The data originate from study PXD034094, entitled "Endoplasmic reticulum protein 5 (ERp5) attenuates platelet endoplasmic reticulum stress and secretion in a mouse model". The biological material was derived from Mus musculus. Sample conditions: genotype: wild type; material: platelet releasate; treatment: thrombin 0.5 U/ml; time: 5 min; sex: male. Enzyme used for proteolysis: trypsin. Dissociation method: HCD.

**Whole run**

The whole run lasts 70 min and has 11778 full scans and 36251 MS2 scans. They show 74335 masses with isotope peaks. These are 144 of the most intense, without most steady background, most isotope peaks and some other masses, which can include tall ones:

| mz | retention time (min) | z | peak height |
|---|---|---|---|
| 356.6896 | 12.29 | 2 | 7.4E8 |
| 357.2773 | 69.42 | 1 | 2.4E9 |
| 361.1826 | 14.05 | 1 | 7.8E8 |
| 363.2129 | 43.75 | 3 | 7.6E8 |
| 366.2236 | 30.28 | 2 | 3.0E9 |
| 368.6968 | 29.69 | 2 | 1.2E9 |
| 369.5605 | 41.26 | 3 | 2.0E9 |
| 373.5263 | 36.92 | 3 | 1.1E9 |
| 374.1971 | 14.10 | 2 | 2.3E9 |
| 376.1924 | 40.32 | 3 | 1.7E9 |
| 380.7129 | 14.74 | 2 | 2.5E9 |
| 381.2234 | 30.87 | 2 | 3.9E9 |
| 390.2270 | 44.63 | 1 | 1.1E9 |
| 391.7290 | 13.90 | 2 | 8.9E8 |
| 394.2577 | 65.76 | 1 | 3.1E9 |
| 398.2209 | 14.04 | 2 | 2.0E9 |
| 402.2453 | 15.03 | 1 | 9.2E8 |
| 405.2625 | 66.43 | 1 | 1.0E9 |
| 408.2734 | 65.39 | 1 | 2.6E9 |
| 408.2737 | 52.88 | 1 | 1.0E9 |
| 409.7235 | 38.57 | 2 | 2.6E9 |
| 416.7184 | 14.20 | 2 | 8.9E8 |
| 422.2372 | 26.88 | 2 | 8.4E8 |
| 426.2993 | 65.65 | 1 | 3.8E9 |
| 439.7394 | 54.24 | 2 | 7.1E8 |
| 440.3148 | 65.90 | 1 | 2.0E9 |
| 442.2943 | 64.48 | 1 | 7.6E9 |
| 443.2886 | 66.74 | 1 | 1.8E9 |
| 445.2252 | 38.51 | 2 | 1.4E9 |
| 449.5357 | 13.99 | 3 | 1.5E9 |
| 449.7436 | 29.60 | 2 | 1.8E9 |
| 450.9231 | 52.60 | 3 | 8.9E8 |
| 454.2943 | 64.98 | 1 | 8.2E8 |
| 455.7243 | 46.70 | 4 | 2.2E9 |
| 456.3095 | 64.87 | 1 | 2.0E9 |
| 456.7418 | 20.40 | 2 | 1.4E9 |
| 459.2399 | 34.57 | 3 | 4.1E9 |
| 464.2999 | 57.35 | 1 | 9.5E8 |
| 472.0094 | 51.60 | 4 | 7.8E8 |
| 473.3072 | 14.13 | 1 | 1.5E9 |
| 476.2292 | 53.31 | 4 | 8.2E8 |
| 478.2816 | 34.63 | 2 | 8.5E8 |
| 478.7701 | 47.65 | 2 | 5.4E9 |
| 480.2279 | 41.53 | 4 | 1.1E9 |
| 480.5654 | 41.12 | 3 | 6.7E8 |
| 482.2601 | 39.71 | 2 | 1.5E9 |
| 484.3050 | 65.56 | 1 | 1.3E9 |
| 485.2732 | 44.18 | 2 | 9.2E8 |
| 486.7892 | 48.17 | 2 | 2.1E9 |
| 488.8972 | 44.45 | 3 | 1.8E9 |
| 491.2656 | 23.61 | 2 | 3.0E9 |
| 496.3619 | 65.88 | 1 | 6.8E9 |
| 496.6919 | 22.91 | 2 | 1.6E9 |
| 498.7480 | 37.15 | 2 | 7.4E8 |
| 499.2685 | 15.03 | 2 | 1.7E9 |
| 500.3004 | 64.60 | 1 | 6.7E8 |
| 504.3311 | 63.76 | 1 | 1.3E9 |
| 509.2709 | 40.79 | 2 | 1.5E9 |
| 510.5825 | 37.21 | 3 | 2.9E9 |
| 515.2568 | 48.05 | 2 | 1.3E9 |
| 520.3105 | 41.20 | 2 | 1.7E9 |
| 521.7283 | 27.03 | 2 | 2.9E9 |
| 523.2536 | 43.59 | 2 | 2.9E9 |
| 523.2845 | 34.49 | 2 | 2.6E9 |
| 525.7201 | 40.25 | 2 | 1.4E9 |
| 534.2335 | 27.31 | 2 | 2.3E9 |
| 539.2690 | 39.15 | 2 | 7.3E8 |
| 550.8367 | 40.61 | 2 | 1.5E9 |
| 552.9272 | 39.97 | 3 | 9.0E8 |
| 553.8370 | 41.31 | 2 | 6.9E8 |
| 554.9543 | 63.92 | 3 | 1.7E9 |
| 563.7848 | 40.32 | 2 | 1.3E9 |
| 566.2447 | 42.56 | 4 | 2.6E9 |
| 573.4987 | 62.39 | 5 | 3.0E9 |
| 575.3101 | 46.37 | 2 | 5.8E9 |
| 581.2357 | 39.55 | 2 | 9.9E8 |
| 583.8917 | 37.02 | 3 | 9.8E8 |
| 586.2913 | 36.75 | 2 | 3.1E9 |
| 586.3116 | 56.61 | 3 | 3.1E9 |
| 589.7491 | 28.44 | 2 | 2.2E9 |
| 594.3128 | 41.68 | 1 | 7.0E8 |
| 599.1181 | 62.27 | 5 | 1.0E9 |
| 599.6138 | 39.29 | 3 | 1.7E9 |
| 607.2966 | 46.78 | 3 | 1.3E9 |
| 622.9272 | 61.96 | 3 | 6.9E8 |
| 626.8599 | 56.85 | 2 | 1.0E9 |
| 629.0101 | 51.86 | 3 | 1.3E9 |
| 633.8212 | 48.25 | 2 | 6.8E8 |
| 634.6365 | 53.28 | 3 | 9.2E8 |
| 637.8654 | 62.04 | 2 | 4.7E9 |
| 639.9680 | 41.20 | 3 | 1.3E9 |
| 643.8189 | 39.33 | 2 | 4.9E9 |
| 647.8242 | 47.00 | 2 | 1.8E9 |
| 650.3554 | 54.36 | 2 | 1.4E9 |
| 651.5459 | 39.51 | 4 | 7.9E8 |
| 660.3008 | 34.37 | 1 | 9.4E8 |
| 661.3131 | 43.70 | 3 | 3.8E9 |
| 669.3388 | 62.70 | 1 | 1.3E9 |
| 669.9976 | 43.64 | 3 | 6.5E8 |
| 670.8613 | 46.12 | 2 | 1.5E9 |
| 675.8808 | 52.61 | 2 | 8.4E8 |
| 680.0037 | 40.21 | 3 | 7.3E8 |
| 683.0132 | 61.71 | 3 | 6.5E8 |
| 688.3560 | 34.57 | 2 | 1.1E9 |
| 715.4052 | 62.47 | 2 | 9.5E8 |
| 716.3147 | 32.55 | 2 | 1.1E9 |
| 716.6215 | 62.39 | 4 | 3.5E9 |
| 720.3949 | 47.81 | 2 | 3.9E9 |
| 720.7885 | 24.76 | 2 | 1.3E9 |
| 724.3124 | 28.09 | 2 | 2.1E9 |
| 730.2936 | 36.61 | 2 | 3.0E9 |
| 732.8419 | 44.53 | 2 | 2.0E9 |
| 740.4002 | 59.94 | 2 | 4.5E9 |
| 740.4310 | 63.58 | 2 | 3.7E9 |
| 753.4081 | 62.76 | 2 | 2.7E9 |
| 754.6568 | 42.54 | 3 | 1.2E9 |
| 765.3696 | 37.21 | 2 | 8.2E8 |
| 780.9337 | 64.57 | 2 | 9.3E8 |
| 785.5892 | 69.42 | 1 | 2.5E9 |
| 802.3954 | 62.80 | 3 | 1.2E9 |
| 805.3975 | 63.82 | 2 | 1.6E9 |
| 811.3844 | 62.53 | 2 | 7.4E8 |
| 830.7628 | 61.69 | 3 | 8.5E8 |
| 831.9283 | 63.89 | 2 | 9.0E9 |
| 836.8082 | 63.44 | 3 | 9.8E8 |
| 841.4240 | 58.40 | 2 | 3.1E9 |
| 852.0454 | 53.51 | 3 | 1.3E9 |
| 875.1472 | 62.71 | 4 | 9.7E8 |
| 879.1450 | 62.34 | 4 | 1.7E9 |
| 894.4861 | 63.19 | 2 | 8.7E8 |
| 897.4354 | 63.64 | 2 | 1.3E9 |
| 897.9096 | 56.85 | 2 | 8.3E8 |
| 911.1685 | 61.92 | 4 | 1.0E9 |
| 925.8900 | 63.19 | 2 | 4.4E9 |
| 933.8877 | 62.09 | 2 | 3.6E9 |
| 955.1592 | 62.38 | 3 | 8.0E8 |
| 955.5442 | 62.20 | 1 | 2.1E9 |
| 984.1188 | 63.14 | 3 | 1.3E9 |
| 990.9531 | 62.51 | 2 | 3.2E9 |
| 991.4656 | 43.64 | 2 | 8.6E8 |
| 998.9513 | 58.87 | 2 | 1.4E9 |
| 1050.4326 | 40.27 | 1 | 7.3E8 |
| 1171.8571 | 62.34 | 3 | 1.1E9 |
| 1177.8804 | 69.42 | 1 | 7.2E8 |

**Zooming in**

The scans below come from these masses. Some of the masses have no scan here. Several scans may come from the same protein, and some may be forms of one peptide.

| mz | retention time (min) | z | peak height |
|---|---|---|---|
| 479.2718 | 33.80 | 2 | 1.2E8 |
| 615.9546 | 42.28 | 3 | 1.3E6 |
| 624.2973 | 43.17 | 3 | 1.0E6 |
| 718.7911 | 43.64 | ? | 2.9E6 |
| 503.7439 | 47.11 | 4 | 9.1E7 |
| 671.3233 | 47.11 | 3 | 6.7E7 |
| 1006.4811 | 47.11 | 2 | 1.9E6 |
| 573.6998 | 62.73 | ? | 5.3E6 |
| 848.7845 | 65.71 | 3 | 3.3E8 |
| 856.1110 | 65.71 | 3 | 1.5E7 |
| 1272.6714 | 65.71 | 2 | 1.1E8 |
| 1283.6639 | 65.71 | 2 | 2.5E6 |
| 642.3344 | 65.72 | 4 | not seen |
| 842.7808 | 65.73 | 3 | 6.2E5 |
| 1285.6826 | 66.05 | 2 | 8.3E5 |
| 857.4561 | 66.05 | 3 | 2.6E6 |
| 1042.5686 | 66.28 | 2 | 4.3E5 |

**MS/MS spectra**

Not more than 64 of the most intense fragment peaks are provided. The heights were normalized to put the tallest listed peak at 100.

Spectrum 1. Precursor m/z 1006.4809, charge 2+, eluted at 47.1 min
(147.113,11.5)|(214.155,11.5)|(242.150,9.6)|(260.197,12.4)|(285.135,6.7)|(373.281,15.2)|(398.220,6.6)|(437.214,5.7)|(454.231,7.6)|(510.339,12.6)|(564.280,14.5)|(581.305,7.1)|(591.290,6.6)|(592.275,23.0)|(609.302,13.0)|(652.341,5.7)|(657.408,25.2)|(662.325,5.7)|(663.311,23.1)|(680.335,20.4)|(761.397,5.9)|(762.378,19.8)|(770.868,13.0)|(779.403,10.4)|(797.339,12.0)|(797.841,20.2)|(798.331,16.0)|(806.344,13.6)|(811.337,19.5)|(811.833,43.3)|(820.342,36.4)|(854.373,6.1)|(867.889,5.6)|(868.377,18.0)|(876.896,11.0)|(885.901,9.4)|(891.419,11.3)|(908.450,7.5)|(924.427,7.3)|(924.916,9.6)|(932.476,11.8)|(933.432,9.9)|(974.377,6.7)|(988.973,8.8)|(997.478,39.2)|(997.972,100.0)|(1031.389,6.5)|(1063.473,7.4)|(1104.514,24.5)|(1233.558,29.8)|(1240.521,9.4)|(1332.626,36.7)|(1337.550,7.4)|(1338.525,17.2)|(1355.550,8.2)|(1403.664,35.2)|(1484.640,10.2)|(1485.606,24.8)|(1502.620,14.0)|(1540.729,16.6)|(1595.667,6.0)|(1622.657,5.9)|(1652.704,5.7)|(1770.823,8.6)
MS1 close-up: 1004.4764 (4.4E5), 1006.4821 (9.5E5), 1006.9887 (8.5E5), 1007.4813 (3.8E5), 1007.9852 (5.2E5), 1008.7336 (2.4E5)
Ions assigned: y1 = 147.113, a2 = 214.155, b2 = 242.150, y2 = 260.197, internal-FH = 285.135, y3 = 373.281, internal-FHI = 398.220, internal-EHAV = 437.214, b4-H2O = 454.231, y4 = 510.339, a5 = 581.305, b5-H2O = 591.290, b5-NH3 = 592.275, b5 = 609.302, a6 = 652.341, y5 = 657.408, b6-H2O = 662.325, b6-NH3 = 663.311, b6 = 680.335, b7-H2O = 761.397, b7-NH3 = 762.378, y13++ = 770.868, b7 = 779.403, b14-H2O++ = 811.337, b14-NH3++ = 811.833, b14++ = 820.342, b15-H2O++ = 867.889, b15-NH3++ = 868.377, b15++ = 876.896, y15++ = 885.901, b8-NH3 = 891.419, b8 = 908.450, b16-H2O++ = 924.427, b16-NH3++ = 924.916, y7 = 932.476, b16++ = 933.432, precursor-H2O++ = 997.478, precursor-NH3++ = 997.972, b10-NH3 = 1063.473, y9 = 1104.514, y10 = 1233.558, b11 = 1240.521, y11 = 1332.626, b12-H2O = 1337.550, b12-NH3 = 1338.525, b12 = 1355.550, y12 = 1403.664, b13-NH3 = 1485.606, b13 = 1502.620, y13 = 1540.729, b14-NH3 = 1622.657, y15 = 1770.823
Sequence: QLTEHAVEGDC[Carbamidomethyl]DFHILK (prob. 0.99)
Source protein: Alpha-2-HS-glycoprotein (Ahsg, P29699)

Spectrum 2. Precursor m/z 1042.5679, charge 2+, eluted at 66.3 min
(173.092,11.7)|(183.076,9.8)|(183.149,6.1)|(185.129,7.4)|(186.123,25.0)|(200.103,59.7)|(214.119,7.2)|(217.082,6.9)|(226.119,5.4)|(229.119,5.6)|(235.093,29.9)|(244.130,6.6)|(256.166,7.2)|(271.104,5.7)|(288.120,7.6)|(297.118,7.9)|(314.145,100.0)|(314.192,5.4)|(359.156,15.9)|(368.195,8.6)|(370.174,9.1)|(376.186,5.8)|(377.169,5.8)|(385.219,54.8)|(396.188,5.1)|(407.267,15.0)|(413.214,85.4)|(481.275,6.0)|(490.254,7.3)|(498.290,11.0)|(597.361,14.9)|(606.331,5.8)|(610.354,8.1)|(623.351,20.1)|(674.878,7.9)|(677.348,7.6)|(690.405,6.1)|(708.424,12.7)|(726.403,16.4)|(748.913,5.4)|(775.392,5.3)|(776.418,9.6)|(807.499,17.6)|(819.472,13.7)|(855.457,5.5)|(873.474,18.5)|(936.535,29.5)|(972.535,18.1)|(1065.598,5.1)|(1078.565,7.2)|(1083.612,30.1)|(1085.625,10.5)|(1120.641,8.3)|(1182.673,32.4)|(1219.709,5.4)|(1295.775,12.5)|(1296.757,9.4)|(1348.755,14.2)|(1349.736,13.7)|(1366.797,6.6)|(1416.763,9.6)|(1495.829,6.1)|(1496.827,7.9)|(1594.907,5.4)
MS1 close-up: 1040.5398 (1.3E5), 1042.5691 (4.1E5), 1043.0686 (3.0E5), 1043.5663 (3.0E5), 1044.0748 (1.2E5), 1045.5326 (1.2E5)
Ions assigned: internal-AT = 173.092, b2-NH3 = 183.076, internal-IA = 185.129, internal-NV-CO = 186.123, b2 = 200.103, internal-NV = 214.119, y2-H2O = 217.082, internal-AAT-H2O = 226.119, internal-VE = 229.119, y2 = 235.093, internal-AAT = 244.130, internal-IAA = 256.166, y3-H2O = 288.120, b3-NH3 = 297.118, b3 = 314.145, y4-H2O = 359.156, internal-VEF = 376.186, y4 = 377.169, a4 = 385.219, b4-NH3 = 396.188, internal-VPLP = 407.267, b4 = 413.214, y5 = 490.254, internal-PVSTL = 498.290, internal-PVSTLV = 597.361, b6-NH3 = 606.331, b6 = 623.351, b8 = 819.472, b11 = 1120.641, b12 = 1219.709, b13 = 1348.755, b14 = 1495.829, b14 iso1 = 1496.827, b15 = 1594.907
Sequence: AQNVPLPVSTLVEFVIAATD (prob. 0.99)
Source protein: Alpha-2-HS-glycoprotein (Ahsg, P29699)

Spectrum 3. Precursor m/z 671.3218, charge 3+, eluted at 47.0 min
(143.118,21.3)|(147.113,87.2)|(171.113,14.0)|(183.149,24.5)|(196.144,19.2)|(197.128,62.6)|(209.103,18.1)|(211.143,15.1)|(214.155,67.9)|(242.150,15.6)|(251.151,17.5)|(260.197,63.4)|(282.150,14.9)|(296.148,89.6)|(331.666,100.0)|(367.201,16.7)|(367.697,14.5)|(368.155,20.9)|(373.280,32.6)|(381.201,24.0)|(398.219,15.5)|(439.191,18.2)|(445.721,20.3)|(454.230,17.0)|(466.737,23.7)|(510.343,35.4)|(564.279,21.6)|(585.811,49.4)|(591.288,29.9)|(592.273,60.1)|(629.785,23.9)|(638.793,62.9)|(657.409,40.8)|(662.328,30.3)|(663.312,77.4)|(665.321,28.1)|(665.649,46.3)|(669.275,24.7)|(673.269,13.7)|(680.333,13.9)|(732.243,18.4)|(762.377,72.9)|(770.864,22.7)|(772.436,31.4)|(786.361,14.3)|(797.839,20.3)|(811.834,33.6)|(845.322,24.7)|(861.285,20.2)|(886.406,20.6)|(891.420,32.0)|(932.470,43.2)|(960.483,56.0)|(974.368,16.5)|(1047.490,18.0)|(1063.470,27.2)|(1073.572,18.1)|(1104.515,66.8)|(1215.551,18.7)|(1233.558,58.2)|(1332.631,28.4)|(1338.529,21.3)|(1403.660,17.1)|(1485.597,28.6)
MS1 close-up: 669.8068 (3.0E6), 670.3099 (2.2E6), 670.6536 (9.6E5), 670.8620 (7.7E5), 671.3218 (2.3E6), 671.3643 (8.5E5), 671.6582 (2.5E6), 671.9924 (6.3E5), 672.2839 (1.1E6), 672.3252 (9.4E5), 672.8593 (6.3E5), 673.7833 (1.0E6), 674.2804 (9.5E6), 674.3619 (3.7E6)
Same neutral mass as scan 1, at another charge and at about the same time. Shared peaks include that scan's y4, y5, y7, y9, y10, y11, y12 and y13++.
Ions assigned: internal-AV-CO = 143.118, y1 = 147.113, internal-AV = 171.113, internal-HA = 209.103, a2 = 214.155, b2 = 242.150, internal-HI = 251.151, y2 = 260.197, b5-H2O++ = 296.148, b6-H2O++ = 331.666, internal-TEH = 368.155, y3 = 373.280, b7-H2O++ = 381.201, internal-FHI = 398.219, internal-TEHA = 439.191, b8-H2O++ = 445.721, b4-H2O = 454.230, y7++ = 466.737, y4 = 510.343, b5-H2O = 591.288, b5-NH3 = 592.273, y5 = 657.409, b6-H2O = 662.328, b6-NH3 = 663.312, precursor-H2O+++ = 665.321, precursor-NH3+++ = 665.649, b12-H2O++ = 669.275, b6 = 680.333, b7-NH3 = 762.377, y13++ = 770.864, y6 = 772.436, b14-NH3++ = 811.834, b8-NH3 = 891.420, y7 = 932.470, y8 = 1047.490, b10-NH3 = 1063.470, y9 = 1104.515, y10-H2O = 1215.551, y10 = 1233.558, y11 = 1332.631, b12-NH3 = 1338.529, y12 = 1403.660, b13-NH3 = 1485.597
Sequence: QLTEHAVEGDC[Carbamidomethyl]DFHILK (prob. 0.99)
Source protein: Alpha-2-HS-glycoprotein (Ahsg, P29699)

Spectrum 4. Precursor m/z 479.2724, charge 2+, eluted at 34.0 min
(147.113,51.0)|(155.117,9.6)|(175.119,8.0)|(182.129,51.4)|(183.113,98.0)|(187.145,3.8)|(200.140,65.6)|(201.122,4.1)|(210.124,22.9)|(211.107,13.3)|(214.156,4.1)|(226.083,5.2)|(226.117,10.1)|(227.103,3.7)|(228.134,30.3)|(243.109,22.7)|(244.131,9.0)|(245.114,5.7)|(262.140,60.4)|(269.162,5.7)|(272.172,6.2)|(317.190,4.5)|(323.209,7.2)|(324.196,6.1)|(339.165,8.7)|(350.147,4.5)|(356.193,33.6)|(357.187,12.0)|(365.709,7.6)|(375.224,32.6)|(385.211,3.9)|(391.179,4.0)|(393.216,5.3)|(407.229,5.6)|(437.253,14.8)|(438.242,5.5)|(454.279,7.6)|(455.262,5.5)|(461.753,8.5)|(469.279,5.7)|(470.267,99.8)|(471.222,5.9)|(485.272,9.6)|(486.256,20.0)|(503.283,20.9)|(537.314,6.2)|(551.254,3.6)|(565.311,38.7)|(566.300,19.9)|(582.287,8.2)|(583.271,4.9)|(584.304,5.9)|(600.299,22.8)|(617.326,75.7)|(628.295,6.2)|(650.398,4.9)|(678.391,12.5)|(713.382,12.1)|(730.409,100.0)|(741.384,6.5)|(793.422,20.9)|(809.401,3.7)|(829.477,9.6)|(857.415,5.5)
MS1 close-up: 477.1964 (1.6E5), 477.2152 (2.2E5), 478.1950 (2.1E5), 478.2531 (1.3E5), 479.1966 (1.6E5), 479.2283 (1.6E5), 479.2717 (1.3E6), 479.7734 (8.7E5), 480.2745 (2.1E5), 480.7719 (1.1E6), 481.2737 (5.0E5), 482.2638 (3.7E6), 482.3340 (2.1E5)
Ions assigned: y1 = 147.113, a2 = 200.140, b2-H2O = 210.124, b2-NH3 = 211.107, b2 = 228.134, internal-NQ = 243.109, y2-H2O = 244.131, y2-NH3 = 245.114, y2 = 262.140, b3-H2O = 323.209, b3-NH3 = 324.196, internal-LNQ = 356.193, y6++ = 365.709, y3 = 375.224, b4-H2O = 437.253, b4 = 455.262, internal-LNQI = 469.279, precursor-H2O++ = 470.267, internal-NQID = 471.222, y4-H2O = 485.272, y4-NH3 = 486.256, y4 = 503.283, b5-H2O = 565.311, y5-NH3 = 600.299, y5 = 617.326, b6-H2O = 678.391, y6-NH3 = 713.382, y6 = 730.409, b7-H2O = 793.422, y7 = 829.477
Sequence: QVLNQIDK (prob. 0.99)
Source protein: Alpha-2-HS-glycoprotein (Ahsg, P29699)

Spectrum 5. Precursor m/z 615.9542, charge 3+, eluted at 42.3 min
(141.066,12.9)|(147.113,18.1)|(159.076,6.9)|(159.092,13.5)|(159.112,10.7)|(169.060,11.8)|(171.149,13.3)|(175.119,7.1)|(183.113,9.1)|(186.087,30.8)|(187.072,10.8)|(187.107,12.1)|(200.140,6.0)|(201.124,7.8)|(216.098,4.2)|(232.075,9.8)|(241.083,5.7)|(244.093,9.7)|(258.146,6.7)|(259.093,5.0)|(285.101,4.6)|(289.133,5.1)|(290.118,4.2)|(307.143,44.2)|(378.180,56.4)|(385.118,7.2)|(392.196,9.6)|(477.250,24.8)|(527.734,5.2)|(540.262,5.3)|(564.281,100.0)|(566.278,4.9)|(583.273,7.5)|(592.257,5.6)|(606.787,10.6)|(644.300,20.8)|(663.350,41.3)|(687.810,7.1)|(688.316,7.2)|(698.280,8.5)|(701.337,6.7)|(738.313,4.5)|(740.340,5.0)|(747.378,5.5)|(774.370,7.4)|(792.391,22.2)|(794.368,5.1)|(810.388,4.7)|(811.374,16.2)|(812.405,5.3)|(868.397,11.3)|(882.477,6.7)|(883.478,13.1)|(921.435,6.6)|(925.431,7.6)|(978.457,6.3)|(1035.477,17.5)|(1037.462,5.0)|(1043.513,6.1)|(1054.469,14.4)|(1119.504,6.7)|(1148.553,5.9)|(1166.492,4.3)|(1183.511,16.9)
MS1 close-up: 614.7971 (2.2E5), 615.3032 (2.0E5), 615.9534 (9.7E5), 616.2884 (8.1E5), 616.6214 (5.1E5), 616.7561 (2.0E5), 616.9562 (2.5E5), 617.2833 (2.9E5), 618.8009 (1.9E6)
Ions assigned: y1 = 147.113, internal-GE-CO = 159.076, internal-VS-CO = 159.112, b2-NH3 = 169.060, b2 = 186.087, internal-GE = 187.072, internal-VS = 187.107, internal-AC[Carbamidomethyl] = 232.075, internal-EE-H2O = 241.083, internal-GGE = 244.093, internal-SVA = 258.146, internal-EE = 259.093, internal-M[Oxidation]H = 285.101, y2-H2O = 289.133, y2-NH3 = 290.118, y2 = 307.143, y3 = 378.180, y4 = 477.250, b10++ = 527.734, y5 = 564.281, y11-NH3++ = 566.278, b5 = 583.273, b11++ = 592.257, y6 = 663.350, b7-CH4SO = 747.378, y7 = 792.391, b7 = 811.374, b8 = 868.397, y8 = 921.435, b9 = 925.431, y9 = 978.457, y10 = 1035.477, b10 = 1054.469, b11-CH4SO = 1119.504, y11 = 1148.553, b11-NH3 = 1166.492, b11 = 1183.511
Sequence: ANLM[Oxidation]HN[Deamidated]LGGEEVSVAC[Carbamidomethyl]K (prob. 0.85); else ANLMH[Oxidation]N[Deamidated]LGGEEVSVAC[Carbamidomethyl]K (prob. 0.05); else AN[Deamidated]LM[Oxidation]HNLGGEEVSVAC[Carbamidomethyl]K (prob. 0.05)
Too few site-determining ions to place the modification firmly.
Source protein: Alpha-2-HS-glycoprotein (Ahsg, P29699)

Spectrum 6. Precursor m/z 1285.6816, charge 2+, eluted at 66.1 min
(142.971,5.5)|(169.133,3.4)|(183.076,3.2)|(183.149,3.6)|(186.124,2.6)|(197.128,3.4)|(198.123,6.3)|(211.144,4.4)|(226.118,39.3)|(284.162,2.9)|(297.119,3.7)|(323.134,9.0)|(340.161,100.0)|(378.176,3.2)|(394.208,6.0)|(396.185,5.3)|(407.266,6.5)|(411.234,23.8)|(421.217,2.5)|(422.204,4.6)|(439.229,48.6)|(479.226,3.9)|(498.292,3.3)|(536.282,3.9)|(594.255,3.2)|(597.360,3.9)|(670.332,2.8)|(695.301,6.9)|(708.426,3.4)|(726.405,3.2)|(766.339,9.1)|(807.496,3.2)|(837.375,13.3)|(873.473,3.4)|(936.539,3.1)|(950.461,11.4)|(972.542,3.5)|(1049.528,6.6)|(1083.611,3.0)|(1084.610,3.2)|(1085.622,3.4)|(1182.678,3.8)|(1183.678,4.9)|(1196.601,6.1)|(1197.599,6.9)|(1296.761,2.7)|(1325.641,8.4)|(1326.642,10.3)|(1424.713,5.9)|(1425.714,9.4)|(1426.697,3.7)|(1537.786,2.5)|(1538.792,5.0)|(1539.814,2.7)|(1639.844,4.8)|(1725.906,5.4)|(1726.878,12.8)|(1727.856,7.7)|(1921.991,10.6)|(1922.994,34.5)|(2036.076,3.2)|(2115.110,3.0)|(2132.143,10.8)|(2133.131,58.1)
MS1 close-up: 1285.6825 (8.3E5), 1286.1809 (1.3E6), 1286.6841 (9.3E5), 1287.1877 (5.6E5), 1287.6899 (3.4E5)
Ions assigned: internal-VP-CO = 169.133, internal-PL-CO = 183.149, internal-VP = 197.128, a2 = 198.123, internal-PL = 211.144, b2 = 226.118, internal-PVS = 284.162, b3-NH3 = 323.134, b3 = 340.161, internal-VPLP = 407.266, a4 = 411.234, b4-H2O = 421.217, b4-NH3 = 422.204, b4 = 439.229, y4 = 479.226, internal-PVSTL = 498.292, b5 = 536.282, y5 = 594.255, internal-PVSTLV = 597.360, y6 = 695.301, y7 = 766.339, y8 = 837.375, y9 = 950.461, y10 = 1049.528, y11 = 1196.601, y11 iso1 = 1197.599, y12 = 1325.641, y12 iso1 = 1326.642, y13 = 1424.713, y13 iso1 = 1425.714, y14 = 1537.786, y18 = 1921.991, y20-NH3 = 2115.110, y20 = 2132.143
Sequence: [Delta:H(2)C(2)]-AQNVPLPVSTLVEFVIAATDC[Carbamidomethyl]TAK (prob. 0.90)
Source protein: Alpha-2-HS-glycoprotein (Ahsg, P29699)

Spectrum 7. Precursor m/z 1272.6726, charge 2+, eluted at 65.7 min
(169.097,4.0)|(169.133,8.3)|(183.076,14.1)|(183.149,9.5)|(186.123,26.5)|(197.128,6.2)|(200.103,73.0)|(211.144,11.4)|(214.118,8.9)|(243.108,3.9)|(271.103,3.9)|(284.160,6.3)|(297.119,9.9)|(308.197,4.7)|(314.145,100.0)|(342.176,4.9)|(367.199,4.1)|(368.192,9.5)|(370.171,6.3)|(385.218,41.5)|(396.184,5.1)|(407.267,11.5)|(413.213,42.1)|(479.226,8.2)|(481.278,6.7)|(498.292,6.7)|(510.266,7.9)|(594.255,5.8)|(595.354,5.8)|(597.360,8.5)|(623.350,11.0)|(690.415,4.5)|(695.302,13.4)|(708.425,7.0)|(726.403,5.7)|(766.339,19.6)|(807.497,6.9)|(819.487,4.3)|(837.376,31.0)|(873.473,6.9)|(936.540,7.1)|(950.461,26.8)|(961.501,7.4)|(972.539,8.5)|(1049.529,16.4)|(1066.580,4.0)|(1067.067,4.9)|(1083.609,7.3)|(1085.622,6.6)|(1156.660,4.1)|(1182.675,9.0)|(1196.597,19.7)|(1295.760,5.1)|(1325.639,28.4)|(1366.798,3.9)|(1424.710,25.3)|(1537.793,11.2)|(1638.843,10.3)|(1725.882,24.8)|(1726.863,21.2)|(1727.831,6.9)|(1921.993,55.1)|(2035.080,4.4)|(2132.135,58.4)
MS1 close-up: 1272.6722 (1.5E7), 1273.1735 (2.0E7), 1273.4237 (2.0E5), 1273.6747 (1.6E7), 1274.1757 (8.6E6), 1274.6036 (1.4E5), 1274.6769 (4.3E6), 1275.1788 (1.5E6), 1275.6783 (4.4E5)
Against scan 6, the neutral mass is about 26.02 Da lighter. The peaks in common include scan 6's y9, y10, y11, y12, y13, y14, y18 and y20. Moved by the same mass: scan 6's b2 to 200.103, b3 to 314.145, b4 to 413.213, b5 to 510.266.
Ions assigned: internal-VP-CO = 169.133, b2-NH3 = 183.076, internal-PL-CO = 183.149, internal-NV-CO = 186.123, internal-VP = 197.128, b2 = 200.103, internal-PL = 211.144, internal-NV = 214.118, internal-QN = 243.108, internal-PVS = 284.160, b3-NH3 = 297.119, internal-PLP = 308.197, b3 = 314.145, internal-QNV = 342.176, a4 = 385.218, b4-NH3 = 396.184, internal-VPLP = 407.267, b4 = 413.213, y4 = 479.226, internal-PVSTL = 498.292, b5 = 510.266, y5 = 594.255, a6 = 595.354, internal-PVSTLV = 597.360, b6 = 623.350, y6 = 695.302, y7 = 766.339, y8 = 837.376, y9 = 950.461, y18++ = 961.501, y10 = 1049.529, y11 = 1196.597, y12 = 1325.639, y13 = 1424.710, y14 = 1537.793, y15 = 1638.843, y16 = 1725.882, y18 = 1921.993, y19 = 2035.080, y20 = 2132.135
Sequence: AQNVPLPVSTLVEFVIAATDC[Carbamidomethyl]TAK (prob. 0.99)
Source protein: Alpha-2-HS-glycoprotein (Ahsg, P29699)

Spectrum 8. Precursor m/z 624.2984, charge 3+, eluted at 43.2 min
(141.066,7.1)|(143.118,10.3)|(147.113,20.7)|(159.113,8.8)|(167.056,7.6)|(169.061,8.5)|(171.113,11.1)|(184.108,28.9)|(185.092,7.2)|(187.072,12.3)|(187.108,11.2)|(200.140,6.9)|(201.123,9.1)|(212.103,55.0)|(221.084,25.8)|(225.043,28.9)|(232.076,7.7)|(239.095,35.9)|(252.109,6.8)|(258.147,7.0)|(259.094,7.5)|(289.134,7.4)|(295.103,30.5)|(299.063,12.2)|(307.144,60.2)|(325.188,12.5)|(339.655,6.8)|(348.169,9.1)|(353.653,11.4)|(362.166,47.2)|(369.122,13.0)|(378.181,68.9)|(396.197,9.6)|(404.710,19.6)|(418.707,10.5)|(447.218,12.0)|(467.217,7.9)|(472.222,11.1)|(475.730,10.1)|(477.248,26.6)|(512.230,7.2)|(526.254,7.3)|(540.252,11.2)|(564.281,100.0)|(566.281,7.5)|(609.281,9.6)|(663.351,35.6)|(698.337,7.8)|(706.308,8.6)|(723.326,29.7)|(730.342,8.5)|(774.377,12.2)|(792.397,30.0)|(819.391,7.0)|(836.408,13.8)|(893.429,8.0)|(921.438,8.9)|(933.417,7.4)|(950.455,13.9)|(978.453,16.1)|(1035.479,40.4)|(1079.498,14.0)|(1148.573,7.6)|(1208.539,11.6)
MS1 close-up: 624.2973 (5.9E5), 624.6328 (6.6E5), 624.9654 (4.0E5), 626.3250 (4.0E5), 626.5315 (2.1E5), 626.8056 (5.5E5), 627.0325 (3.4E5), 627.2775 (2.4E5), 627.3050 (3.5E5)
Compared with scan 5, this peptide measures about 25.03 Da heavier. Recurring here: scan 5's y4, y5, y6, y7, y8, y9, y10 and y11. Moved by the same mass, divided by the ion's charge: that scan's b7 to 836.408, b8 to 893.429, b9 to 950.455, b10 to 1079.498, b10++ to 540.252.
Ions assigned: internal-LG-CO = 143.118, y1 = 147.113, internal-VS-CO = 159.113, internal-GE-H2O = 169.061, internal-LG = 171.113, a2 = 184.108, internal-GE = 187.072, internal-VS = 187.108, b2 = 212.103, internal-AC[Carbamidomethyl] = 232.076, internal-HN = 252.109, internal-SVA = 258.147, internal-EE = 259.094, y2-H2O = 289.134, y2 = 307.144, b3 = 325.188, b6-NH3++ = 353.653, b6++ = 362.166, y3 = 378.181, b7++ = 418.707, b8++ = 447.218, b9-NH3++ = 467.217, b4 = 472.222, b9++ = 475.730, y4 = 477.248, internal-NLM[Oxidation]H = 512.230, b10++ = 540.252, y5 = 564.281, b5 = 609.281, y6 = 663.351, b6-NH3 = 706.308, b6 = 723.326, y7-H2O = 774.377, y7 = 792.397, b7-NH3 = 819.391, b7 = 836.408, b8 = 893.429, y8 = 921.438, b9-NH3 = 933.417, b9 = 950.455, y9 = 978.453, y10 = 1035.479, b10 = 1079.498, y11 = 1148.573, b11 = 1208.539
Sequence: [Delta:H(2)C(2)]-ANLM[Oxidation]HNLGGEEVSVAC[Carbamidomethyl]K (prob. 0.85)
Source protein: Alpha-2-HS-glycoprotein (Ahsg, P29699)

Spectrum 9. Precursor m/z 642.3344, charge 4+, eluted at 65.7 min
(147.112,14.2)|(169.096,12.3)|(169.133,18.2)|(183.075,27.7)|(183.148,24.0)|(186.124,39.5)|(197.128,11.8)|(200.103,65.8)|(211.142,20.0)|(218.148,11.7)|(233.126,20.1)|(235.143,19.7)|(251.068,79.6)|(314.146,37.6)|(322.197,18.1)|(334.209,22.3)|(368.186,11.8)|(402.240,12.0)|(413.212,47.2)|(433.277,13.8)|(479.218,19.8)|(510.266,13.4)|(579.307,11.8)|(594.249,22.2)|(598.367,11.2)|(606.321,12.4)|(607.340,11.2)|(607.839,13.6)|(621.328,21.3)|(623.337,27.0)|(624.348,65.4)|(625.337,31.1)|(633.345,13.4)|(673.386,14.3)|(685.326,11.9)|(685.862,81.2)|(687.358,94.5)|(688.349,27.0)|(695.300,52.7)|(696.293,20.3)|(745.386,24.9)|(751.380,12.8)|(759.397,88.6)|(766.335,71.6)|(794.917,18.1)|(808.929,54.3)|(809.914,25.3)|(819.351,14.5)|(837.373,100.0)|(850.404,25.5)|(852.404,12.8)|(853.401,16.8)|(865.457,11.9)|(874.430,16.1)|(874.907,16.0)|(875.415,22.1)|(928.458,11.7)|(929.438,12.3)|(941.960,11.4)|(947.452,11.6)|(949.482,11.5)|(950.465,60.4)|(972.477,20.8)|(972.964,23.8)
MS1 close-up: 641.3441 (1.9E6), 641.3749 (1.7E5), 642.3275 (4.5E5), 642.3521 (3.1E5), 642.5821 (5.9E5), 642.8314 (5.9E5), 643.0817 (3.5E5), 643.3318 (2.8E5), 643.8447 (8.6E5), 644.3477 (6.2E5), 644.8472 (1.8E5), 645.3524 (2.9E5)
Compared with scan 7, the neutral mass is about 21.98 Da heavier. The peaks in common include scan 7's b3, b4, b5, y5, y6, y7, y8 and y9. Moved by the same mass, divided by the ion's charge: scan 7's y18++ to 972.477.
Ions assigned: y1 = 147.112, b2-NH3 = 183.075, b2 = 200.103, y2 = 218.148, b3 = 314.146, b4 = 413.212, b5 = 510.266, y5 = 594.249, b6-NH3 = 606.321, y6 = 695.300, y7 = 766.335, y8-H2O = 819.351, y8 = 837.373, y16++ = 874.430, y9 = 950.465, y18++ = 972.477
Sequence: AQNVPLPVSTLVEFVIAATDC[Carbamidomethyl]TAK plus a sodium ion in place of a proton (+21.982 Da), site not determined (prob. 0.90)
Source protein: Alpha-2-HS-glycoprotein (Ahsg, P29699)

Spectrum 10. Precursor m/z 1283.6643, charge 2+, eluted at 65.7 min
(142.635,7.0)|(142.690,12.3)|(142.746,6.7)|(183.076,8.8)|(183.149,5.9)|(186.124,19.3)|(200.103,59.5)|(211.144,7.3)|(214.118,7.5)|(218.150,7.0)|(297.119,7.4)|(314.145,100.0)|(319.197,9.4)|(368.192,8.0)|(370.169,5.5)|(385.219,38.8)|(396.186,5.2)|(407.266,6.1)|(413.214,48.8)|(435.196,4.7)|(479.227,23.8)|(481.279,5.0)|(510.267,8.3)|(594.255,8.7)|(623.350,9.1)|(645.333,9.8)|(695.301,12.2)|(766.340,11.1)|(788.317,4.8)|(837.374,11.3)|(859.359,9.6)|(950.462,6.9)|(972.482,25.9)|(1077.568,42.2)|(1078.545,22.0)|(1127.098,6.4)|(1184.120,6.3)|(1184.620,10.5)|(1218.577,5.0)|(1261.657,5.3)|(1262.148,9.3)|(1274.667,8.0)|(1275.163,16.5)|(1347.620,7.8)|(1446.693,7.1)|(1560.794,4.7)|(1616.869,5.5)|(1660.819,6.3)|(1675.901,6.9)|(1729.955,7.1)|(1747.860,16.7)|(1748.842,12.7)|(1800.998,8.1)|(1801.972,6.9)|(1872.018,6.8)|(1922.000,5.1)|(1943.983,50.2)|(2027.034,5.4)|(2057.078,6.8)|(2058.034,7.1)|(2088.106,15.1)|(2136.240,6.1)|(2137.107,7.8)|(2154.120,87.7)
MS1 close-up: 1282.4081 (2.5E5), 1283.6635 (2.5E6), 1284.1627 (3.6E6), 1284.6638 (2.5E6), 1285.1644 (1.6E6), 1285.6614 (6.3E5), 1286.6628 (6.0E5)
Same neutral mass as scan 9, at another charge and at about the same time. The peaks in common include scan 9's b5, y2, y5, y6, y7, y8, y9 and y18++.
Ions assigned: b2-NH3 = 183.076, internal-PL-CO = 183.149, internal-NV-CO = 186.124, b2 = 200.103, internal-PL = 211.144, internal-NV = 214.118, y2 = 218.150, b3-NH3 = 297.119, b3 = 314.145, y3 = 319.197, a4 = 385.219, b4-NH3 = 396.186, internal-VPLP = 407.266, b4 = 413.214, y4 = 479.227, b5 = 510.267, y5 = 594.255, b6 = 623.350, y6 = 695.301, y7 = 766.340, y8 = 837.374, y9 = 950.462, y18++ = 972.482, y20++ = 1077.568, y21++ = 1127.098, y22++ = 1184.120, y22++ iso1 = 1184.620, precursor-H2O++ = 1274.667, precursor-NH3++ = 1275.163, y12 = 1347.620, y13 = 1446.693, b15 = 1616.869, y15 = 1660.819, b16 = 1729.955, y16 = 1747.860, b17 = 1800.998, b18 = 1872.018, y18 = 1943.983, y19 = 2057.078, b20 = 2088.106, y20-NH3 = 2137.107, y20 = 2154.120
Sequence: AQNVPLPVSTLVEFVIAATDC[Carbamidomethyl]TAK + a sodium ion in place of a proton (+21.982 Da) (site open) (prob. 0.90)
Source protein: Alpha-2-HS-glycoprotein (Ahsg, P29699)

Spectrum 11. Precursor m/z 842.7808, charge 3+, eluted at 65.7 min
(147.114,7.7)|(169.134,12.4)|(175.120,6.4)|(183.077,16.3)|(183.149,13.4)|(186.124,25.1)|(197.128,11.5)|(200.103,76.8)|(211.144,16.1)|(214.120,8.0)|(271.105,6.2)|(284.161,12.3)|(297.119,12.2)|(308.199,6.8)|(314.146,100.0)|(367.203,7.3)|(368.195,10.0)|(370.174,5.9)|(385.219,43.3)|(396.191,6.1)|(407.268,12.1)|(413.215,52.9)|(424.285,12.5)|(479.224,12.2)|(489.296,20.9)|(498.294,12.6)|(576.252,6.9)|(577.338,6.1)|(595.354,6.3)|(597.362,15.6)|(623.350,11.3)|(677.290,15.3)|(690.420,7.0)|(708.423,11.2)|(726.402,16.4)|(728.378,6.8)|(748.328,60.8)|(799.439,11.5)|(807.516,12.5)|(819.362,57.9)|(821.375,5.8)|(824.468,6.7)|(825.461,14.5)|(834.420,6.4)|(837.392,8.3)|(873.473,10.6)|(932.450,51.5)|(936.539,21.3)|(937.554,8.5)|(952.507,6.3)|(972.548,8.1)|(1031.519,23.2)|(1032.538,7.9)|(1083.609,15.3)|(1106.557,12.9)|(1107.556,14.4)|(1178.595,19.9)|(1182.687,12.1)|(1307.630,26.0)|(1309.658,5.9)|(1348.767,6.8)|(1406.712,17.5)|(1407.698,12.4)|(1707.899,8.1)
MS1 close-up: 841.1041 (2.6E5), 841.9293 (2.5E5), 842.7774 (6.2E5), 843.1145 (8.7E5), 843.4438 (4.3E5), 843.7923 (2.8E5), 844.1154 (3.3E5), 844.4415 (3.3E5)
Relative to scan 7, the neutral mass is about 18.01 Da lighter. Recurring here: scan 7's b2, b3, b4, b6 and y4. Shifted by that mass: that scan's y5 to 576.252, y6 to 677.290, y7 to 748.328, y8 to 819.362, y9 to 932.450.
Ions assigned: y1 = 147.114, internal-VP-CO = 169.134, b2-NH3 = 183.077, internal-PL-CO = 183.149, internal-NV-CO = 186.124, internal-VP = 197.128, b2 = 200.103, internal-PL = 211.144, internal-NV = 214.120, internal-PVS = 284.161, b3-NH3 = 297.119, internal-PLP = 308.199, b3 = 314.146, a4 = 385.219, b4-NH3 = 396.191, internal-VPLP = 407.268, b4 = 413.215, y4 = 479.224, internal-PVSTL = 498.294, y5 = 576.252, a6 = 595.354, internal-PVSTLV = 597.362, b6 = 623.350, y6 = 677.290, y7 = 748.328, y8 = 819.362, y9 = 932.450, y18++ = 952.507, y10 = 1031.519, y11 = 1178.595, y12 = 1307.630, b13 = 1348.767, y13 = 1406.712
Sequence: AQNVPLPVSTLVEFVIAATD[Dehydrated]C[Carbamidomethyl]TAK (prob. 0.75); else AQNVPLPVSTLVEFVIAAT[Dehydrated]DC[Carbamidomethyl]TAK (prob. 0.10)
Too few site-determining ions to place the modification firmly.
Source protein: Alpha-2-HS-glycoprotein (Ahsg, P29699)

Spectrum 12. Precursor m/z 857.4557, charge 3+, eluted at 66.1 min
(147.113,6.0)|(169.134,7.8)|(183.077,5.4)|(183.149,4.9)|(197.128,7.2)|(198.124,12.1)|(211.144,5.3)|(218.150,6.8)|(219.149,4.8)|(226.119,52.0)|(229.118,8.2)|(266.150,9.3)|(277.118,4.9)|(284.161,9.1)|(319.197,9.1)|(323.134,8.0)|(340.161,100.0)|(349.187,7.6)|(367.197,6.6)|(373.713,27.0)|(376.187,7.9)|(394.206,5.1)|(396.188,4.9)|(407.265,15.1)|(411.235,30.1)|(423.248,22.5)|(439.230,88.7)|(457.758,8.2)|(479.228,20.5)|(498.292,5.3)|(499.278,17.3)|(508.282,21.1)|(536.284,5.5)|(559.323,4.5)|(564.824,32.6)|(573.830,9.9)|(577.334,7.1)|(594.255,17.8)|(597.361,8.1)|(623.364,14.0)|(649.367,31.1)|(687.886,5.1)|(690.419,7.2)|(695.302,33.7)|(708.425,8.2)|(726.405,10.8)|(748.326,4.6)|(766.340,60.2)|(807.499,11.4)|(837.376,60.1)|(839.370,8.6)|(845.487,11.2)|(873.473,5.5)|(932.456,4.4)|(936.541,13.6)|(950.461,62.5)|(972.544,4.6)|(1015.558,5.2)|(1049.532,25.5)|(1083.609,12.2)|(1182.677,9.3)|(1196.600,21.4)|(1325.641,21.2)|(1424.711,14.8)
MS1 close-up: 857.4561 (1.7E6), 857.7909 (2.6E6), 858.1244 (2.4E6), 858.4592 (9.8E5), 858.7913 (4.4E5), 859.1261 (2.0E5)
Same neutral mass as scan 6, at another charge and at about the same time. The peaks in common include scan 6's y6, y7, y8, y9, y10, y11, y12 and y13.
Ions assigned: y1 = 147.113, internal-VP-CO = 169.134, internal-PL-CO = 183.149, internal-VP = 197.128, a2 = 198.124, internal-PL = 211.144, y2 = 218.150, b2 = 226.119, internal-VE = 229.118, internal-PVS-H2O = 266.150, internal-EF = 277.118, internal-PVS = 284.161, y3 = 319.197, b3-NH3 = 323.134, b3 = 340.161, internal-VEF = 376.187, internal-VPLP = 407.265, a4 = 411.235, b4 = 439.230, y4 = 479.228, internal-PVSTL = 498.292, b5 = 536.284, y5 = 594.255, internal-PVSTLV = 597.361, b6 = 649.367, y6 = 695.302, y7-H2O = 748.326, y7 = 766.340, y8 = 837.376, b8 = 845.487, y9-H2O = 932.456, y9 = 950.461, b10-H2O = 1015.558, y10 = 1049.532, y11 = 1196.600, y12 = 1325.641, y13 = 1424.711
Sequence: [Delta:H(2)C(2)]-AQNVPLPVSTLVEFVIAATDC[Carbamidomethyl]TAK (prob. 0.85)
Source protein: Alpha-2-HS-glycoprotein (Ahsg, P29699)

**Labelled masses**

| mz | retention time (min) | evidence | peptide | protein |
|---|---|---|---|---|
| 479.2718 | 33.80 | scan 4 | QVLNQIDK | Ahsg |
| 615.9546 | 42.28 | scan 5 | ANLM[Oxidation]HN[Deamidated]LGGEEVSVAC[Carbamidomethyl]K (site uncertain) | Ahsg |
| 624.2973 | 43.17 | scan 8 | [Delta:H(2)C(2)]-ANLM[Oxidation]HNLGGEEVSVAC[Carbamidomethyl]K | Ahsg |
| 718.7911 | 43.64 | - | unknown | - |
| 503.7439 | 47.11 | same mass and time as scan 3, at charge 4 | QLTEHAVEGDC[Carbamidomethyl]DFHILK | Ahsg |
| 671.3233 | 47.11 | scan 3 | QLTEHAVEGDC[Carbamidomethyl]DFHILK | Ahsg |
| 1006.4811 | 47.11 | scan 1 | QLTEHAVEGDC[Carbamidomethyl]DFHILK | Ahsg |
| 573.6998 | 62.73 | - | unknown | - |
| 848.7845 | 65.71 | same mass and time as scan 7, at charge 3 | AQNVPLPVSTLVEFVIAATDC[Carbamidomethyl]TAK | Ahsg |
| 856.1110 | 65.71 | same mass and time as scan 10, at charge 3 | AQNVPLPVSTLVEFVIAATDC[Carbamidomethyl]TAK with a sodium ion in place of a proton (+21.982 Da) (unlocalised) | Ahsg |
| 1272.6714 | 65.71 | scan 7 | AQNVPLPVSTLVEFVIAATDC[Carbamidomethyl]TAK | Ahsg |
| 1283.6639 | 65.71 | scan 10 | AQNVPLPVSTLVEFVIAATDC[Carbamidomethyl]TAK, carrying a sodium ion in place of a proton (+21.982 Da) at an undetermined site | Ahsg |
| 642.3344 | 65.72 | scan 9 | AQNVPLPVSTLVEFVIAATDC[Carbamidomethyl]TAK plus a sodium ion in place of a proton (+21.982 Da), site not determined | Ahsg |
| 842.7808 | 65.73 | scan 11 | AQNVPLPVSTLVEFVIAATD[Dehydrated]C[Carbamidomethyl]TAK (site uncertain) | Ahsg |
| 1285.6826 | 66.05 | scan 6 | [Delta:H(2)C(2)]-AQNVPLPVSTLVEFVIAATDC[Carbamidomethyl]TAK | Ahsg |
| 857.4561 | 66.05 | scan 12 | [Delta:H(2)C(2)]-AQNVPLPVSTLVEFVIAATDC[Carbamidomethyl]TAK | Ahsg |
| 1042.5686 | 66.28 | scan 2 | AQNVPLPVSTLVEFVIAATD | Ahsg |

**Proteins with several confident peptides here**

- Scans 1, 2, 3, 4, 5, 6, 7, 8, 9, 10, 11 and 12: 5 peptides of Alpha-2-HS-glycoprotein (Ahsg, P29699). These scans cover residues 58-65, 104-120, 188-211 and 232-248 of its 345 residues.